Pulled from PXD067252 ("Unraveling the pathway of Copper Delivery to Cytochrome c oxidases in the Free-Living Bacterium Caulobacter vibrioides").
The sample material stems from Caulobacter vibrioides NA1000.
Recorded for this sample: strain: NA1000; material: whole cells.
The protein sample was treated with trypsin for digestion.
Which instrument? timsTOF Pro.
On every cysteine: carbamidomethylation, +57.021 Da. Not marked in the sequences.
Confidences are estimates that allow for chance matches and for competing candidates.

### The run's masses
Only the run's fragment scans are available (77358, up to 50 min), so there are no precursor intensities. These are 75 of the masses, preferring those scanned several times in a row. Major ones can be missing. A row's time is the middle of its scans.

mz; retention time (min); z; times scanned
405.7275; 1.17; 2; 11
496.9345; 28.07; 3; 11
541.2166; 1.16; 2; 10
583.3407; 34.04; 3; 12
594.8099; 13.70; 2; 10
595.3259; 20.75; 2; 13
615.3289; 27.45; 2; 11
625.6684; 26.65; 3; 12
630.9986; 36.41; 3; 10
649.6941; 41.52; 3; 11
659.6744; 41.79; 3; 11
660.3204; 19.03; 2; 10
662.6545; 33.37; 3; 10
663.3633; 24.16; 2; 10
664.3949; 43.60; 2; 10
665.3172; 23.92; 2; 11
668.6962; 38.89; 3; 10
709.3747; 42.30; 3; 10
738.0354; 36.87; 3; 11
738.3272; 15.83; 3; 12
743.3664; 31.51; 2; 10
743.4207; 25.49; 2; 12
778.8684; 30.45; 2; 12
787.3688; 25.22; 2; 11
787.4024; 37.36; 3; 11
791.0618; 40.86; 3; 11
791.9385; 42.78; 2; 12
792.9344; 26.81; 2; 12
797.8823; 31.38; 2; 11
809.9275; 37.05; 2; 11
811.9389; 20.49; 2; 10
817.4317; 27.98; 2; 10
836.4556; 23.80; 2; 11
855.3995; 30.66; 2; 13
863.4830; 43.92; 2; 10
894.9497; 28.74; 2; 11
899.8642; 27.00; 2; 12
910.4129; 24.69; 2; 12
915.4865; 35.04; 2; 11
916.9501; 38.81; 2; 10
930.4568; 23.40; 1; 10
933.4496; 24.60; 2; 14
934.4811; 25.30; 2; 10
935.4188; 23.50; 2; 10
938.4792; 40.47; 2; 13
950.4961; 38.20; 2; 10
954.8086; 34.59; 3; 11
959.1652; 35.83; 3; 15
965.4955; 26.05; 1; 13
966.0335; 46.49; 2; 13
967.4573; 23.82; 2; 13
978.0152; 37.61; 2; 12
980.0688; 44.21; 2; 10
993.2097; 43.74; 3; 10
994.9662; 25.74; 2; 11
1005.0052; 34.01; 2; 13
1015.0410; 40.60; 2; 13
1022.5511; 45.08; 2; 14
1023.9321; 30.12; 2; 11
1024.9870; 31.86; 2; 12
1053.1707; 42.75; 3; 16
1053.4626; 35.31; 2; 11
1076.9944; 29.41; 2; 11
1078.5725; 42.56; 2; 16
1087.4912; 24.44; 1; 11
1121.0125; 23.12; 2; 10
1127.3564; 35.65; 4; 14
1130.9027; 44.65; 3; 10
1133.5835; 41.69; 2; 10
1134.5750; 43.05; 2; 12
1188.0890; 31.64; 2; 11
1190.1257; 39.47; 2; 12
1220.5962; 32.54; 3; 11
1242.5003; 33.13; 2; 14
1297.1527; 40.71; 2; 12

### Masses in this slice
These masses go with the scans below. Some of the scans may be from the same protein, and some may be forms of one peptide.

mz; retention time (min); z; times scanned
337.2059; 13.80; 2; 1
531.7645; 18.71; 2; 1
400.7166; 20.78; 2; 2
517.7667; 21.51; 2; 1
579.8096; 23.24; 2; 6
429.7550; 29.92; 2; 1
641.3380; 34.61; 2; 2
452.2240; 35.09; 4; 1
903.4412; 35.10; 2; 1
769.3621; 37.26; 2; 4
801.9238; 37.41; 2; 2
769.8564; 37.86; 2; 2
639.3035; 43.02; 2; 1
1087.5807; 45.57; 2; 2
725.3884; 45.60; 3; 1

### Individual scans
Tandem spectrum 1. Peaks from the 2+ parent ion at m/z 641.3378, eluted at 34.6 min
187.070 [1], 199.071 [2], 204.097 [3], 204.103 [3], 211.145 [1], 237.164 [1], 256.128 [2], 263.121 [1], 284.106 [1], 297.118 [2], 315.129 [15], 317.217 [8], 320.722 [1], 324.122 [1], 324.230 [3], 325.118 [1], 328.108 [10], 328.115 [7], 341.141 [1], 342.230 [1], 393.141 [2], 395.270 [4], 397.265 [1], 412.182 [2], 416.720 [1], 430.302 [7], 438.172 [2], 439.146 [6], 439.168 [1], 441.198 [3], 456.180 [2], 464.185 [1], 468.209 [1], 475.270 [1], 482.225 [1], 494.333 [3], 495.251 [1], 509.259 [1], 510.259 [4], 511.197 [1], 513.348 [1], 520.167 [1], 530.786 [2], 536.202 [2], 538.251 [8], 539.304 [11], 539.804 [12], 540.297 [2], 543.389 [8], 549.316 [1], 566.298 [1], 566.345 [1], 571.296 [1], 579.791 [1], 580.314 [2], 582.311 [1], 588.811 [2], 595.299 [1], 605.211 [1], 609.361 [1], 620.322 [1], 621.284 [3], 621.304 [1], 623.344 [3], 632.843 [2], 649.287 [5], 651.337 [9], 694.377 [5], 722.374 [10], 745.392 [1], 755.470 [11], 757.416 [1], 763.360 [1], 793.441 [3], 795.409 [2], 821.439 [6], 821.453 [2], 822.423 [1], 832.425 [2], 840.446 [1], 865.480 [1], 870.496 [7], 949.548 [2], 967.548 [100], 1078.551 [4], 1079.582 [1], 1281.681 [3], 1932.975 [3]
Rank 1: DAQPDDPILAVK [99%]
Source protein: Dihydroorotate dehydrogenase (quinone) (CCNA_00562, A0A0H3C744)
Assignments: [(317.22, "y3"), (430.30, "y4"), (543.39, "y5"), (320.72, "y6++"), (755.47, "y7"), (870.50, "y8"), (967.55, "y9"), (187.07, "b2"), (315.13, "b3"), (412.18, "b4"), (949.55, "y9-H2O"), (475.27, "y9-H2O++"), (539.30, "y10-H2O++"), (297.12, "b3-H2O"), (211.15, "PI internal"), (324.23, "PIL internal"), (328.12, "PDD internal"), (441.20, "DDPI internal"), (494.33, "PILAV internal"), (538.25, "PDDPI internal"), (651.34, "PDDPIL internal"), (539.80, "y10-H2O++ isotope")]

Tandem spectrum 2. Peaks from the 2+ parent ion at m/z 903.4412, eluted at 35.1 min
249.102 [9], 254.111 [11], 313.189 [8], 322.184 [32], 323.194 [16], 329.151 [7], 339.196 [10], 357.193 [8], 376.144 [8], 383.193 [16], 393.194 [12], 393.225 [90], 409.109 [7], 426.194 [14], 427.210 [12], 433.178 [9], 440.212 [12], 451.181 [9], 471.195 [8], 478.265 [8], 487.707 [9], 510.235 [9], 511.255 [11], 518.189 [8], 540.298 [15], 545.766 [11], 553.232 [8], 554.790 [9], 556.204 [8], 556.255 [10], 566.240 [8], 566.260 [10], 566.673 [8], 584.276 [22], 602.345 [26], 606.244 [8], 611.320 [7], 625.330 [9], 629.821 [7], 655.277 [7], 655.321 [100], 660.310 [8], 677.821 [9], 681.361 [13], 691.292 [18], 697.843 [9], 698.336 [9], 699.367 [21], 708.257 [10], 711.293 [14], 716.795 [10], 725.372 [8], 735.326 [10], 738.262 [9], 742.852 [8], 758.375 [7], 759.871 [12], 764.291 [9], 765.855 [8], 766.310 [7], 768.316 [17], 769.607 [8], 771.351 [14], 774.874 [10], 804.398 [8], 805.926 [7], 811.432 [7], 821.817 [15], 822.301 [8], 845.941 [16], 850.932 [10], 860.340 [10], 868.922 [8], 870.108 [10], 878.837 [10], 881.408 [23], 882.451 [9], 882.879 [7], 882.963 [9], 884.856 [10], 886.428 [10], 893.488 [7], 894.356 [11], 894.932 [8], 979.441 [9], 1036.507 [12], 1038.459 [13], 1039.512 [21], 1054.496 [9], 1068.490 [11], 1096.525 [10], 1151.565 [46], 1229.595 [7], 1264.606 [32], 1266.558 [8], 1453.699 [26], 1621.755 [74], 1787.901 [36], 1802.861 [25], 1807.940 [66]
Rank 1: ALHAFDPEDAHGWAIR [99%]
Source protein: Dihydroorotate dehydrogenase (quinone) (CCNA_00562, A0A0H3C744)
Assignments: [(602.35, "y5"), (1054.50, "y9"), (1151.57, "y10"), (742.85, "y13++"), (1621.76, "y14"), (322.18, "b3"), (393.23, "b4"), (540.30, "b5"), (655.32, "b6"), (881.41, "b8"), (1036.51, "y9-H2O"), (698.34, "y12-H2O++"), (894.93, "precursor-NH3++")]

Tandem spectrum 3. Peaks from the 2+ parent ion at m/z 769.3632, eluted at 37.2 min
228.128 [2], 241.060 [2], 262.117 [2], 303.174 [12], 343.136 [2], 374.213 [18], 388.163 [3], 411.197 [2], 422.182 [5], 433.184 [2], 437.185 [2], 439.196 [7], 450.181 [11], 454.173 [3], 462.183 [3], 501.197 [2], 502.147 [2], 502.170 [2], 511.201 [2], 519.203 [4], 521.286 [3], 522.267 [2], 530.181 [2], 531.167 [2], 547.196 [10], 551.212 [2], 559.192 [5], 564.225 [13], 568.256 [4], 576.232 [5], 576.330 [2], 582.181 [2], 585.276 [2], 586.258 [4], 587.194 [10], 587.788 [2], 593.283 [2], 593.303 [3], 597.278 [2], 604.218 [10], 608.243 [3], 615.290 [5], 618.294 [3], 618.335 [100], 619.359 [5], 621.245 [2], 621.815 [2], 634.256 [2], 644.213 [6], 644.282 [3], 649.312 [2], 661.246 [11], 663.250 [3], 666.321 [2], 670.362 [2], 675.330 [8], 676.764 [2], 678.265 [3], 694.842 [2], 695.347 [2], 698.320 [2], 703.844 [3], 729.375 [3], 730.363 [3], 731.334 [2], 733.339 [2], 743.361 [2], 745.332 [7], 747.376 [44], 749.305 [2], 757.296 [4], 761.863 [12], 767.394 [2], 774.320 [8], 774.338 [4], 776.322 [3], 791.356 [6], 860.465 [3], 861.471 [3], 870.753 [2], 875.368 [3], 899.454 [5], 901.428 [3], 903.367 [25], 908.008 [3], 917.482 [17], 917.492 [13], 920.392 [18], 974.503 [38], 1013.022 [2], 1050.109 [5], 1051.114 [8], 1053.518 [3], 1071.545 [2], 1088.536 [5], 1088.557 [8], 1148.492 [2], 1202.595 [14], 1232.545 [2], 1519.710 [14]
Rank 1: MGFNNGGLEPFAQR [99%]
Source protein: Dihydroorotate dehydrogenase (quinone) (CCNA_00562, A0A0H3C744)
Assignments: [(303.17, "y2"), (374.21, "y3"), (521.29, "y4"), (618.34, "y5"), (747.38, "y6"), (860.47, "y7"), (917.48, "y8"), (974.50, "y9"), (1088.56, "y10"), (1202.60, "y11"), (675.33, "y12++"), (703.84, "y13++"), (450.18, "b4"), (564.23, "b5"), (621.25, "b6"), (678.27, "b7"), (791.36, "b8"), (920.39, "b9"), (729.38, "y6-H2O"), (730.36, "y6-NH3"), (593.28, "y11-NH3++"), (666.32, "y12-H2O++"), (694.84, "y13-H2O++"), (547.20, "b5-NH3"), (604.22, "b6-NH3"), (661.25, "b7-NH3"), (774.32, "b8-NH3"), (903.37, "b9-NH3"), (262.12, "FN internal"), (343.14, "NNGG internal"), (433.18, "GFNN internal"), (695.35, "y13-H2O++ isotope"), (861.47, "y7 isotope")]

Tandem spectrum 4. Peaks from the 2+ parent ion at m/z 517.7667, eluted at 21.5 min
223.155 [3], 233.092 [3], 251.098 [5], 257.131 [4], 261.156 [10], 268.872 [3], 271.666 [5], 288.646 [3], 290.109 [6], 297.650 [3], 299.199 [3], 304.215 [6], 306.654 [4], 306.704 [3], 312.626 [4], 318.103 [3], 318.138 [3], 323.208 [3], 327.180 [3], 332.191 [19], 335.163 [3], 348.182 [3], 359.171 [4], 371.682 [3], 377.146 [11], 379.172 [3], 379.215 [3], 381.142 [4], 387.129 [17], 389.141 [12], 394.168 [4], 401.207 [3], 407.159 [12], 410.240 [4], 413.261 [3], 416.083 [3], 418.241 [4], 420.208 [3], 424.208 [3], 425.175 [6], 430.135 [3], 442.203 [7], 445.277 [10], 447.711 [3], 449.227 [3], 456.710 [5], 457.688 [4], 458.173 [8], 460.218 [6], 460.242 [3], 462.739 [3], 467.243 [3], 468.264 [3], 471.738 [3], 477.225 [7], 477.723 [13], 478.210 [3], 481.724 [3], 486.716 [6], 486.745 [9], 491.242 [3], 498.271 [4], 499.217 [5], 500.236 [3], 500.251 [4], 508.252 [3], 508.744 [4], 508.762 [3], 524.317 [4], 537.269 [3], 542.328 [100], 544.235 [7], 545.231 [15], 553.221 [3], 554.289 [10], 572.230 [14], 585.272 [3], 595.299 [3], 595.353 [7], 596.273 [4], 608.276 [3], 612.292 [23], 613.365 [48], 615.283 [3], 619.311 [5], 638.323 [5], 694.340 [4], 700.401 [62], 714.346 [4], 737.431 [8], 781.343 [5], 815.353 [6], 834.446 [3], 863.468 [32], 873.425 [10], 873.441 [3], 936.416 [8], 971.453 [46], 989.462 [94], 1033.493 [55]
Rank 1: GNYSAPLAGGK [99%]
Source protein: TonB-dependent receptor protein (CCNA_00224, A0A0H3C698)
Assignments: [(261.16, "y3"), (332.19, "y4"), (445.28, "y5"), (542.33, "y6"), (271.67, "y6++"), (613.37, "y7"), (700.40, "y8"), (863.47, "y9"), (318.10, "b3-NH3"), (508.76, "precursor-H2O++")]

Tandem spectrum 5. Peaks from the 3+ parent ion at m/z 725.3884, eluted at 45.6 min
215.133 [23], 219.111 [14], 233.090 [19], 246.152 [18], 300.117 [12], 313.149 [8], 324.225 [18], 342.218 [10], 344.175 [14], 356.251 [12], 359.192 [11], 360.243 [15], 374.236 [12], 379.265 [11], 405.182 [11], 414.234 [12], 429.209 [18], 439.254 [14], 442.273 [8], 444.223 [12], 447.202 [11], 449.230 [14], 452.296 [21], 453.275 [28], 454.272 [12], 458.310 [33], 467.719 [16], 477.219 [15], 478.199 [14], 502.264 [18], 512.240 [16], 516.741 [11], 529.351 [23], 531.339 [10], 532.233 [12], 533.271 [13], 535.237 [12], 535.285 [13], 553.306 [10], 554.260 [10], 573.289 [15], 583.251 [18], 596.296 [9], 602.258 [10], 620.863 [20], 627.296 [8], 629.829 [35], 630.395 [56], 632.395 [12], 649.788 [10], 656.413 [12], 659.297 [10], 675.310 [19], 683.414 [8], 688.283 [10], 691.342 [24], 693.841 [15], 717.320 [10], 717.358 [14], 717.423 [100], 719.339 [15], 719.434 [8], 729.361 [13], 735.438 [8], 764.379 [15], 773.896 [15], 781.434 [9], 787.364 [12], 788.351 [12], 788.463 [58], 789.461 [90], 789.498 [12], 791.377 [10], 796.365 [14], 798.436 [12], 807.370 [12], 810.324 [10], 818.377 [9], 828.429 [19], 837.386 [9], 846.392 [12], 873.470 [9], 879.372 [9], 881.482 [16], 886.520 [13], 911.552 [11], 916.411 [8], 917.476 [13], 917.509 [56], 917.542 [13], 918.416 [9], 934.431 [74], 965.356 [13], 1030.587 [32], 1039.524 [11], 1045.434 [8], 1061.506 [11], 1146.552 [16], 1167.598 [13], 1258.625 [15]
Rank 1: FAGESGGLSGAPLLEASTAVLAR [99%]
Source protein: Dihydroorotate dehydrogenase (quinone) (CCNA_00562, A0A0H3C744)
Assignments: [(246.15, "y2"), (458.31, "y4"), (529.35, "y5"), (630.40, "y6"), (717.42, "y7"), (788.46, "y8"), (917.51, "y9"), (1030.59, "y10"), (620.86, "y12++"), (219.11, "b2"), (405.18, "b4"), (719.34, "b8"), (934.43, "b11"), (342.22, "y3-NH3"), (788.35, "b9-H2O"), (916.41, "b11-H2O"), (691.34, "a8"), (313.15, "SGAP internal"), (359.19, "STAV internal"), (453.28, "PLLE internal")]

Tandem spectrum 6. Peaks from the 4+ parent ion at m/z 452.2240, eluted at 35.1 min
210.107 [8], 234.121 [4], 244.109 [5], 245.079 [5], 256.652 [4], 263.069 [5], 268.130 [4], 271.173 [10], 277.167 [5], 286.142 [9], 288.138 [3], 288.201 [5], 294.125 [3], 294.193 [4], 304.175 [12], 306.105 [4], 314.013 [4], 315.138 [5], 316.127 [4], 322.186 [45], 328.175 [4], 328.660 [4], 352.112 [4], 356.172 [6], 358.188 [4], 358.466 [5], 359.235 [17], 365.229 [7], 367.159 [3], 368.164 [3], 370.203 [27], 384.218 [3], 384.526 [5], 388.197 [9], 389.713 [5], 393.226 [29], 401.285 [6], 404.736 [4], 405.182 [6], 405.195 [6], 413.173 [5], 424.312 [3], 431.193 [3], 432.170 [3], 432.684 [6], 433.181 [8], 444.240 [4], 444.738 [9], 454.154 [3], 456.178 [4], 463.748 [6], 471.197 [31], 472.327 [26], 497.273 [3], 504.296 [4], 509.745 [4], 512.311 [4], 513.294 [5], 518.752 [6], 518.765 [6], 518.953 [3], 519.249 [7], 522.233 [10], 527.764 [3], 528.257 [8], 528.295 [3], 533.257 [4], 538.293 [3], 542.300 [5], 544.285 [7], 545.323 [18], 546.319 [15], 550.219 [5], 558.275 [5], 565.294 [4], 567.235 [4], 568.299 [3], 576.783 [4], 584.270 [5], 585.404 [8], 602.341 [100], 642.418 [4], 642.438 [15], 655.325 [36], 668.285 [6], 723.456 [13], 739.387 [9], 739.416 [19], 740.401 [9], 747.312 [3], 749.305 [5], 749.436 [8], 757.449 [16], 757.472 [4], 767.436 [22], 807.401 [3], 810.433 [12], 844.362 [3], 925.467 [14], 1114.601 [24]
Same neutral mass as scan 2, at another charge and at about the same time. The peaks in common include that scan's b3, b4, b6 and y5.
Rank 1: ALHAFDPEDAHGWAIR [99%]
Source protein: Dihydroorotate dehydrogenase (quinone) (CCNA_00562, A0A0H3C744)
Assignments: [(288.20, "y2"), (359.24, "y3"), (545.32, "y4"), (602.34, "y5"), (739.39, "y6"), (370.20, "y6++"), (810.43, "y7"), (925.47, "y8"), (527.76, "y9++"), (384.53, "y10+++"), (322.19, "b3"), (393.23, "b4"), (655.33, "b6"), (271.17, "y2-NH3"), (528.30, "y4-NH3"), (518.75, "y9-H2O++"), (519.25, "y9-NH3++"), (304.18, "b3-H2O"), (294.19, "a3"), (365.23, "a4"), (244.11, "GW internal"), (356.17, "HAF internal"), (431.19, "AFDP internal"), (471.20, "HAFD internal")]

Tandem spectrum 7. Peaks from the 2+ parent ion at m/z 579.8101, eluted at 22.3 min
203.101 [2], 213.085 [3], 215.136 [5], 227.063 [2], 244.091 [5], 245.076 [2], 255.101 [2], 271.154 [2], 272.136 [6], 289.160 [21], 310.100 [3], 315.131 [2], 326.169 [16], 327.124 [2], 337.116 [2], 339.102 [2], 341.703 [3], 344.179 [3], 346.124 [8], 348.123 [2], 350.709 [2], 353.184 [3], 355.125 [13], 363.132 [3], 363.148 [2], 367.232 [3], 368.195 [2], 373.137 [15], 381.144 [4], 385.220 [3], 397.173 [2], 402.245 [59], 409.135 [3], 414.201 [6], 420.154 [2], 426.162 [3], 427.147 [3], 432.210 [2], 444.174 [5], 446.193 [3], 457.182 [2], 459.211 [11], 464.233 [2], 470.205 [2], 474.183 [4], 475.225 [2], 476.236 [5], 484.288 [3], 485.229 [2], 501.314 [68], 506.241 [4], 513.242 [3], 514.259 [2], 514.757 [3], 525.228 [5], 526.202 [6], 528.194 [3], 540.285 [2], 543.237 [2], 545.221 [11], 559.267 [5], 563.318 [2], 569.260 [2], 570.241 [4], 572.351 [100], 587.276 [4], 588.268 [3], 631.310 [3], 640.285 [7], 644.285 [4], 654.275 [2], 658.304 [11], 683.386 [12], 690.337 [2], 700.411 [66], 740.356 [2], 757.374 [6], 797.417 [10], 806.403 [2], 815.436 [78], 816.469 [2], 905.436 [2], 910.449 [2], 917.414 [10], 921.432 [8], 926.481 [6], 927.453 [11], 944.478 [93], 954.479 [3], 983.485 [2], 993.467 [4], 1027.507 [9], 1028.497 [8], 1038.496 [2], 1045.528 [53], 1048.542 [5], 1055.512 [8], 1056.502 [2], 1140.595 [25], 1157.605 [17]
Rank 1: LTEDQAVINR [99%]
Source protein: Dihydroorotate dehydrogenase (quinone) (CCNA_00562, A0A0H3C744)
Assignments: [(289.16, "y2"), (402.25, "y3"), (501.31, "y4"), (572.35, "y5"), (700.41, "y6"), (350.71, "y6++"), (815.44, "y7"), (944.48, "y8"), (1045.53, "y9"), (215.14, "b2"), (344.18, "b3"), (459.21, "b4"), (587.28, "b5"), (658.30, "b6"), (757.37, "b7"), (272.14, "y2-NH3"), (385.22, "y3-NH3"), (484.29, "y4-NH3"), (683.39, "y6-NH3"), (797.42, "y7-H2O"), (926.48, "y8-H2O"), (927.45, "y8-NH3"), (464.23, "y8-NH3++"), (1027.51, "y9-H2O"), (1028.50, "y9-NH3"), (514.26, "y9-H2O++"), (514.76, "y9-NH3++"), (326.17, "b3-H2O"), (569.26, "b5-H2O"), (570.24, "b5-NH3"), (640.29, "b6-H2O"), (740.36, "b7-NH3"), (559.27, "a5"), (244.09, "DQ internal"), (245.08, "ED internal"), (315.13, "DQA internal"), (346.12, "TED internal"), (355.13, "EDQ-H2O internal"), (373.14, "EDQ internal"), (414.20, "DQAV internal"), (444.17, "EDQA internal"), (474.18, "TEDQ internal")]

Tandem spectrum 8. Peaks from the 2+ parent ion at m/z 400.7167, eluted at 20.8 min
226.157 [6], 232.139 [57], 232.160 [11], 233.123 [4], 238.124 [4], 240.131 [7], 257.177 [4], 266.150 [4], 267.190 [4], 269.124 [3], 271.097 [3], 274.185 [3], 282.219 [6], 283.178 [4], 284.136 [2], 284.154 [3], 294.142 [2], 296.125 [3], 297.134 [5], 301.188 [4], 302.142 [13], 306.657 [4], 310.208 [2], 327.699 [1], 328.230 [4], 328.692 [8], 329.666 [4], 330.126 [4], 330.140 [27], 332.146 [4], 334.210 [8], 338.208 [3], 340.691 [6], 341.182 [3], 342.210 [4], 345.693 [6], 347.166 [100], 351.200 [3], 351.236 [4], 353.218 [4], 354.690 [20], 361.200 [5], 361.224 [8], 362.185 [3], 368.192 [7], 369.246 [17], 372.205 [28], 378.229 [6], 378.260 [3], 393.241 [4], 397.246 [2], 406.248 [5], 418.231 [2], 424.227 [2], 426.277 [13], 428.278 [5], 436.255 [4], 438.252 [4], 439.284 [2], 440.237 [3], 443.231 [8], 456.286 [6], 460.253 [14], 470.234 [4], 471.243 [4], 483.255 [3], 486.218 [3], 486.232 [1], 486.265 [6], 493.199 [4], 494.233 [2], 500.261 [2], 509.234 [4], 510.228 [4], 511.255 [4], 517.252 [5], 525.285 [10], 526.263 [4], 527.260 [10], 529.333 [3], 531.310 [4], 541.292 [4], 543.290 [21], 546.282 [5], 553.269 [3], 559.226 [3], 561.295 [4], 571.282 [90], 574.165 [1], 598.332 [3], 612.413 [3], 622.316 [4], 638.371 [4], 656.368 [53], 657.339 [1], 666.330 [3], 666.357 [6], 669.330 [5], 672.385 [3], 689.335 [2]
Rank 1: APTAIDGR [85%]
Source protein: Translation initiation factor IF-2 (CCNA_02719, A0A0H3CBA9)
Assignments: [(232.14, "y2"), (347.17, "y3"), (460.25, "y4"), (266.15, "y5++"), (341.18, "b4"), (330.14, "y3-NH3"), (443.23, "y4-NH3"), (436.26, "b5-H2O")]

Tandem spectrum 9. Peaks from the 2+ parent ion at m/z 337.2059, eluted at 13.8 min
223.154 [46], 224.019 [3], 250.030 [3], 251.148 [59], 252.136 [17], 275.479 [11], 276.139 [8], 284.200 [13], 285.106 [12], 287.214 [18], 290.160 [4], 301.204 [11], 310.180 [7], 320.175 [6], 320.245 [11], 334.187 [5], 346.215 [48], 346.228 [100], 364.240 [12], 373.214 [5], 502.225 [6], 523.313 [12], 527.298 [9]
Rank 1: not identified

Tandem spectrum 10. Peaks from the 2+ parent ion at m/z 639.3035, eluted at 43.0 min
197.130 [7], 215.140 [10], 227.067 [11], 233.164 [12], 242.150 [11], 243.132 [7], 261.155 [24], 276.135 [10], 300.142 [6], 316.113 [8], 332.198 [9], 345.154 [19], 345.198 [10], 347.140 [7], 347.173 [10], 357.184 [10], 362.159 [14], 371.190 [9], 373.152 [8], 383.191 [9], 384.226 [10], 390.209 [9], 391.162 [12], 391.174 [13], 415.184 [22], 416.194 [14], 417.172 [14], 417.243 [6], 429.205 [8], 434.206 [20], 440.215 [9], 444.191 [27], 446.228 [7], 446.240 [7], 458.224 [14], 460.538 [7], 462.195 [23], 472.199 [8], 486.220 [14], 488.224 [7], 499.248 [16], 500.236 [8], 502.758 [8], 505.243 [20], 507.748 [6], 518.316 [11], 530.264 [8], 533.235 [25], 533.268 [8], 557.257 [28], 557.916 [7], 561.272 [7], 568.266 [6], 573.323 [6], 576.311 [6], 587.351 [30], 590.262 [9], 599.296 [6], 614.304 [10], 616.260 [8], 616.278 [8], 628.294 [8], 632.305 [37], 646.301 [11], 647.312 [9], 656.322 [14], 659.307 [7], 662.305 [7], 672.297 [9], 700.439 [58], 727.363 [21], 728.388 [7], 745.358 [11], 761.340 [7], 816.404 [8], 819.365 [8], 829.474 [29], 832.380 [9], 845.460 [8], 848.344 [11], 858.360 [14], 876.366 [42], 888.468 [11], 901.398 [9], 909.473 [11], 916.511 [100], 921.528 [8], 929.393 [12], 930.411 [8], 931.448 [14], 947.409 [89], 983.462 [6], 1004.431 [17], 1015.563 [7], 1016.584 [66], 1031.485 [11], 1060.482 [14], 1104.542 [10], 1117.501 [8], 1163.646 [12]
Rank 1: ADGFAAVEDAIGAA [99%]
Source protein: Dihydroorotate dehydrogenase (quinone) (CCNA_00562, A0A0H3C744)
Assignments: [(646.30, "y7"), (745.36, "y8"), (816.40, "y9"), (391.16, "b4"), (462.20, "b5"), (533.24, "b6"), (632.31, "b7"), (761.34, "b8"), (876.37, "b9"), (947.41, "b10"), (1060.48, "b11"), (1117.50, "b12"), (499.25, "y6-H2O"), (628.29, "y7-H2O"), (727.36, "y8-H2O"), (373.15, "b4-H2O"), (444.19, "b5-H2O"), (614.30, "b7-H2O"), (858.36, "b9-H2O"), (929.39, "b10-H2O"), (242.15, "AAV internal"), (276.14, "GFA internal"), (316.11, "EDA internal"), (371.19, "AAVE internal")]

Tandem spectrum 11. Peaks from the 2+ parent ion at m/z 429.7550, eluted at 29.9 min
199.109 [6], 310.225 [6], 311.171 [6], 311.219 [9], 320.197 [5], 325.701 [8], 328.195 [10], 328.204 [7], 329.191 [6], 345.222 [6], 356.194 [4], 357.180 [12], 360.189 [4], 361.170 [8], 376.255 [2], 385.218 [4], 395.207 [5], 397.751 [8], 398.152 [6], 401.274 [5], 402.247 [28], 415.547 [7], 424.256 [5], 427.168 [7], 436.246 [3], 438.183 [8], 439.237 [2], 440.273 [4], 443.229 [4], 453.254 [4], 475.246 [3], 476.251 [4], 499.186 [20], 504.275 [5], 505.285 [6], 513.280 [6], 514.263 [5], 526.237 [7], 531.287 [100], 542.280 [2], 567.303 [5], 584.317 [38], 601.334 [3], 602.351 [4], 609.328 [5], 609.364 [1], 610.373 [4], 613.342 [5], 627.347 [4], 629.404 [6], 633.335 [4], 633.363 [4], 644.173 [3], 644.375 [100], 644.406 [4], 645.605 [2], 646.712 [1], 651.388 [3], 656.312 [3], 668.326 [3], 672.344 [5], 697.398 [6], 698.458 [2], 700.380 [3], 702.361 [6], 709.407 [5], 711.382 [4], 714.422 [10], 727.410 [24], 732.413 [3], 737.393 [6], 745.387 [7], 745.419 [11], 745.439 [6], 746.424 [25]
Rank 1: LTLEGGLR [99%]
Source protein: TonB-dependent receptor protein (CCNA_00224, A0A0H3C698)
Assignments: [(345.22, "y3"), (402.25, "y4"), (531.29, "y5"), (644.38, "y6"), (745.42, "y7"), (328.20, "y3-NH3"), (385.22, "y4-NH3"), (513.28, "y5-H2O"), (514.26, "y5-NH3"), (627.35, "y6-NH3"), (727.41, "y7-H2O")]

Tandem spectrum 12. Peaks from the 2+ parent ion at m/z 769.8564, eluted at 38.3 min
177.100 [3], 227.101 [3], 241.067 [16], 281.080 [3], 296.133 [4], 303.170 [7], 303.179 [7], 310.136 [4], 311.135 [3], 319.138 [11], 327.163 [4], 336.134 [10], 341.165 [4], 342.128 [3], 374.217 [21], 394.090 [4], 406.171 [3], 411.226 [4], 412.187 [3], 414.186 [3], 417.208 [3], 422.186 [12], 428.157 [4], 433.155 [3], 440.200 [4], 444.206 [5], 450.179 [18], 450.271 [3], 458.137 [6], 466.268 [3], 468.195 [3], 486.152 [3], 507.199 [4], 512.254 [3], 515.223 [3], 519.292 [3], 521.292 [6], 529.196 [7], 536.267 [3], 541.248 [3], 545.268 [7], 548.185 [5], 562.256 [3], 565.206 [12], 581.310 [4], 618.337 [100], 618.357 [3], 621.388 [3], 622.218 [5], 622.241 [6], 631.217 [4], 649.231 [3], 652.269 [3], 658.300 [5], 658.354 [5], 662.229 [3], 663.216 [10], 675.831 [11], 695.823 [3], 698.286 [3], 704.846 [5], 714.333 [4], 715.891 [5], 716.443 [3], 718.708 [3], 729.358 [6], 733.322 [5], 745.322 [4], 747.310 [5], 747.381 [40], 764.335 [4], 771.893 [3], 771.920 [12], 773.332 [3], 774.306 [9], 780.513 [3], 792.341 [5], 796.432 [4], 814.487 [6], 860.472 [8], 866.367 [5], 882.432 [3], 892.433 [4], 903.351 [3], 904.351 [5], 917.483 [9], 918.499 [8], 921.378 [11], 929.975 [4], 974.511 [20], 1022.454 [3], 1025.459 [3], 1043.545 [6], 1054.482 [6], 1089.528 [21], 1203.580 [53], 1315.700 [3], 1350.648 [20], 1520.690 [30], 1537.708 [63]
Against scan 3, this peptide measures about 0.99 Da heavier. The peaks in common include that scan's y2, y3, y4, y5, y6, y7, y8 and y9. Shifted by that mass: that scan's b5 to 565.21, b6 to 622.22, b8 to 792.34, b9 to 921.38, y10 to 1089.53.
Rank 1: MGFNN[Deamidated]GGLEPFAQR [99%]
Source protein: Dihydroorotate dehydrogenase (quinone) (CCNA_00562, A0A0H3C744)
Assignments: [(303.18, "y2"), (374.22, "y3"), (521.29, "y4"), (618.34, "y5"), (747.38, "y6"), (860.47, "y7"), (917.48, "y8"), (974.51, "y9"), (1089.53, "y10"), (545.27, "y10++"), (1203.58, "y11"), (1350.65, "y12"), (675.83, "y12++"), (336.13, "b3"), (450.18, "b4"), (565.21, "b5"), (622.22, "b6"), (792.34, "b8"), (921.38, "b9"), (729.36, "y6-H2O"), (536.27, "y10-H2O++"), (695.82, "y13-NH3++"), (433.16, "b4-NH3"), (548.19, "b5-NH3"), (662.23, "b7-NH3"), (903.35, "b9-H2O"), (904.35, "b9-NH3"), (422.19, "a4"), (227.10, "EP internal"), (319.14, "GFN internal")]

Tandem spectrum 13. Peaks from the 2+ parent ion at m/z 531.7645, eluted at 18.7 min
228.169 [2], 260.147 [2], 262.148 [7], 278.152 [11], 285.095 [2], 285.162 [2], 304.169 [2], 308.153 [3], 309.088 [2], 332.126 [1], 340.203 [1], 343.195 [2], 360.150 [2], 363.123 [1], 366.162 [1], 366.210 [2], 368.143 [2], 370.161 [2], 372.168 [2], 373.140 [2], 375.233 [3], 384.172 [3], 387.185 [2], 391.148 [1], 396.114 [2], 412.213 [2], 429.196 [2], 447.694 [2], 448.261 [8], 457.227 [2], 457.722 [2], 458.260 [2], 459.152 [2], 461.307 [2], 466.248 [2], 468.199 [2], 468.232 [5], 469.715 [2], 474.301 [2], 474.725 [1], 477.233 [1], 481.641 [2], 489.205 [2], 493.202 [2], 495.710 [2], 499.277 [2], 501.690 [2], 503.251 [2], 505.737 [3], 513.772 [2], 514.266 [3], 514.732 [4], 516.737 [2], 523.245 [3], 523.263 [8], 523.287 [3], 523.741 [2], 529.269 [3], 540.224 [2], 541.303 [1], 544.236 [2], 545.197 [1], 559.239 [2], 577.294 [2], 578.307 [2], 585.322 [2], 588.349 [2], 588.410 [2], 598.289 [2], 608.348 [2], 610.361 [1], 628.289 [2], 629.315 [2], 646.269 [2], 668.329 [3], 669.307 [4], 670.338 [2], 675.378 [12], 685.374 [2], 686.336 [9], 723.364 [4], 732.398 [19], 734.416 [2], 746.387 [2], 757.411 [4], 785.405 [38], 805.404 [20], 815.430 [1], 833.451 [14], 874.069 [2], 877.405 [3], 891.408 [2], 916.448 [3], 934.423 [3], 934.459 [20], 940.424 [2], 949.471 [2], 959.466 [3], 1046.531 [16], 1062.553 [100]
Rank 1: NDTGSNVLSR [90%]
Source protein: TonB-dependent receptor protein (CCNA_00224, A0A0H3C698)
Assignments: [(262.15, "y2"), (375.23, "y3"), (474.30, "y4"), (588.35, "y5"), (675.38, "y6"), (732.40, "y7"), (833.45, "y8"), (815.43, "y8-H2O"), (523.25, "precursor-NH3++")]
Apparently also in the isolation window: KEEVEAVMK [z=2] - y2 278.15, b3 387.19, y4 448.26, b6 686.34, b7 785.41, b8 916.45

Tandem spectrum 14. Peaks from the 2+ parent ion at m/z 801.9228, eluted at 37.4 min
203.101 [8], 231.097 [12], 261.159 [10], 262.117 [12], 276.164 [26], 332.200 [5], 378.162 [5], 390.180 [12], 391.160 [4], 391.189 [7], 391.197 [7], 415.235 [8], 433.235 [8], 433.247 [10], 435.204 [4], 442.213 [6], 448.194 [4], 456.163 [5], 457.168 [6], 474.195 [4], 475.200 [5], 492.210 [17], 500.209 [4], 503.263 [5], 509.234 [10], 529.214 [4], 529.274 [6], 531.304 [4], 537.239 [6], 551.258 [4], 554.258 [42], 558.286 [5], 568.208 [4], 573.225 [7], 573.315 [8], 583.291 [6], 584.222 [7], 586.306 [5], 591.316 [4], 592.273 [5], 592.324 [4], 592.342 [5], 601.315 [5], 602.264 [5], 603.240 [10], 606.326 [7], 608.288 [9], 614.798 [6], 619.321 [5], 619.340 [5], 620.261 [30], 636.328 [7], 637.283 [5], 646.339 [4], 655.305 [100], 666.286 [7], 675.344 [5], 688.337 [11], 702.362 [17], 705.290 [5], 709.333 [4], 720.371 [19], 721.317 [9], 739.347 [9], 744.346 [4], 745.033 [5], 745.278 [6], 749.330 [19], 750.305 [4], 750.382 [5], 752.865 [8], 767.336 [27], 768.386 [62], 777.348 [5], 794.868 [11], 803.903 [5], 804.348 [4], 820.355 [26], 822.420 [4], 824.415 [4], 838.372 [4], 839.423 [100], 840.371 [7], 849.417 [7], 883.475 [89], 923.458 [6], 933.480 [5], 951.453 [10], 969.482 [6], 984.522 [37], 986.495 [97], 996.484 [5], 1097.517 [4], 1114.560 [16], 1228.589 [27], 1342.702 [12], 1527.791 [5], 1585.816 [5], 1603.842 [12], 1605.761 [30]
Rank 1: FLATWTPAANNQLR [90%]
Source protein: TonB-dependent receptor protein (CCNA_00224, A0A0H3C698)
Assignments: [(883.48, "y8"), (984.52, "y9"), (636.33, "y11++"), (1342.70, "y12"), (261.16, "b2"), (332.20, "b3"), (433.25, "b4"), (619.32, "b5"), (720.37, "b6"), (415.24, "b4-H2O"), (601.32, "b5-H2O"), (702.36, "b6-H2O")]

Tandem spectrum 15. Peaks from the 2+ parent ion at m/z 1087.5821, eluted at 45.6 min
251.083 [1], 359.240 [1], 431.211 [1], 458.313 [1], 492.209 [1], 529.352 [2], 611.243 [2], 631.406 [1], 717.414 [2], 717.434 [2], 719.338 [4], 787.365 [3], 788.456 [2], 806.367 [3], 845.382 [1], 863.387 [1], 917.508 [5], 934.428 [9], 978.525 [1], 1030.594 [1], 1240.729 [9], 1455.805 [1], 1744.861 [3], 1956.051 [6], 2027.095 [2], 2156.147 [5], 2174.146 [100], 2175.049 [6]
The same neutral mass as scan 5, in a different charge state and at about the same time. Shared peaks include scan 5's b8, b11, y4, y5, y7, y8, y9 and y10.
Rank 1: FAGESGGLSGAPLLEASTAVLAR [99%]
Source protein: Dihydroorotate dehydrogenase (quinone) (CCNA_00562, A0A0H3C744)
Assignments: [(359.24, "y3"), (458.31, "y4"), (529.35, "y5"), (717.43, "y7"), (788.46, "y8"), (917.51, "y9"), (1030.59, "y10"), (1240.73, "y12"), (1455.81, "y15"), (1956.05, "y21"), (978.53, "y21++"), (2027.10, "y22"), (492.21, "b5"), (719.34, "b8"), (806.37, "b9"), (863.39, "b10"), (934.43, "b11"), (845.38, "b10-H2O"), (2174.15, "precursor")]

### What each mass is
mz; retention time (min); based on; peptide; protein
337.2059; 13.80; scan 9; unknown; -
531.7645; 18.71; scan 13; NDTGSNVLSR; TonB-dependent receptor protein (A0A0H3C698)
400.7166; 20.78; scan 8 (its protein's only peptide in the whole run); APTAIDGR; Translation initiation factor IF-2 (A0A0H3CBA9) (rests on one peptide)
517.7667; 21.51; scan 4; GNYSAPLAGGK; TonB-dependent receptor protein (A0A0H3C698)
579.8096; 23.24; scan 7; LTEDQAVINR; Dihydroorotate dehydrogenase (quinone) (A0A0H3C744)
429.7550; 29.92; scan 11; LTLEGGLR; TonB-dependent receptor protein (A0A0H3C698)
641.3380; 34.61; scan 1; DAQPDDPILAVK; Dihydroorotate dehydrogenase (quinone) (A0A0H3C744)
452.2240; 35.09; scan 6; ALHAFDPEDAHGWAIR; Dihydroorotate dehydrogenase (quinone) (A0A0H3C744)
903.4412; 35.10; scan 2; ALHAFDPEDAHGWAIR; Dihydroorotate dehydrogenase (quinone) (A0A0H3C744)
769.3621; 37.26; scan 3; MGFNNGGLEPFAQR; Dihydroorotate dehydrogenase (quinone) (A0A0H3C744)
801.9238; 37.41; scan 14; FLATWTPAANNQLR; TonB-dependent receptor protein (A0A0H3C698)
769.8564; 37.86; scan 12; MGFNN[Deamidated]GGLEPFAQR; Dihydroorotate dehydrogenase (quinone) (A0A0H3C744)
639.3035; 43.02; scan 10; ADGFAAVEDAIGAA; Dihydroorotate dehydrogenase (quinone) (A0A0H3C744)
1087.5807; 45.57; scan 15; FAGESGGLSGAPLLEASTAVLAR; Dihydroorotate dehydrogenase (quinone) (A0A0H3C744)
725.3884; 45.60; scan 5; FAGESGGLSGAPLLEASTAVLAR; Dihydroorotate dehydrogenase (quinone) (A0A0H3C744)

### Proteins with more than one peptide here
- Scans 1, 2, 3, 5, 6, 7, 10, 12 and 15: 6 peptides of Dihydroorotate dehydrogenase (quinone) (CCNA_00562, A0A0H3C744). These scans cover residues 10-25, 35-46, 101-124, 256-278 and 339-352 of its 352 residues.
- Scans 4, 11, 13 and 14: 4 peptides of TonB-dependent receptor protein (CCNA_00224, A0A0H3C698). These scans cover residues 96-105, 223-233, 393-400 and 425-438 of its 681 residues.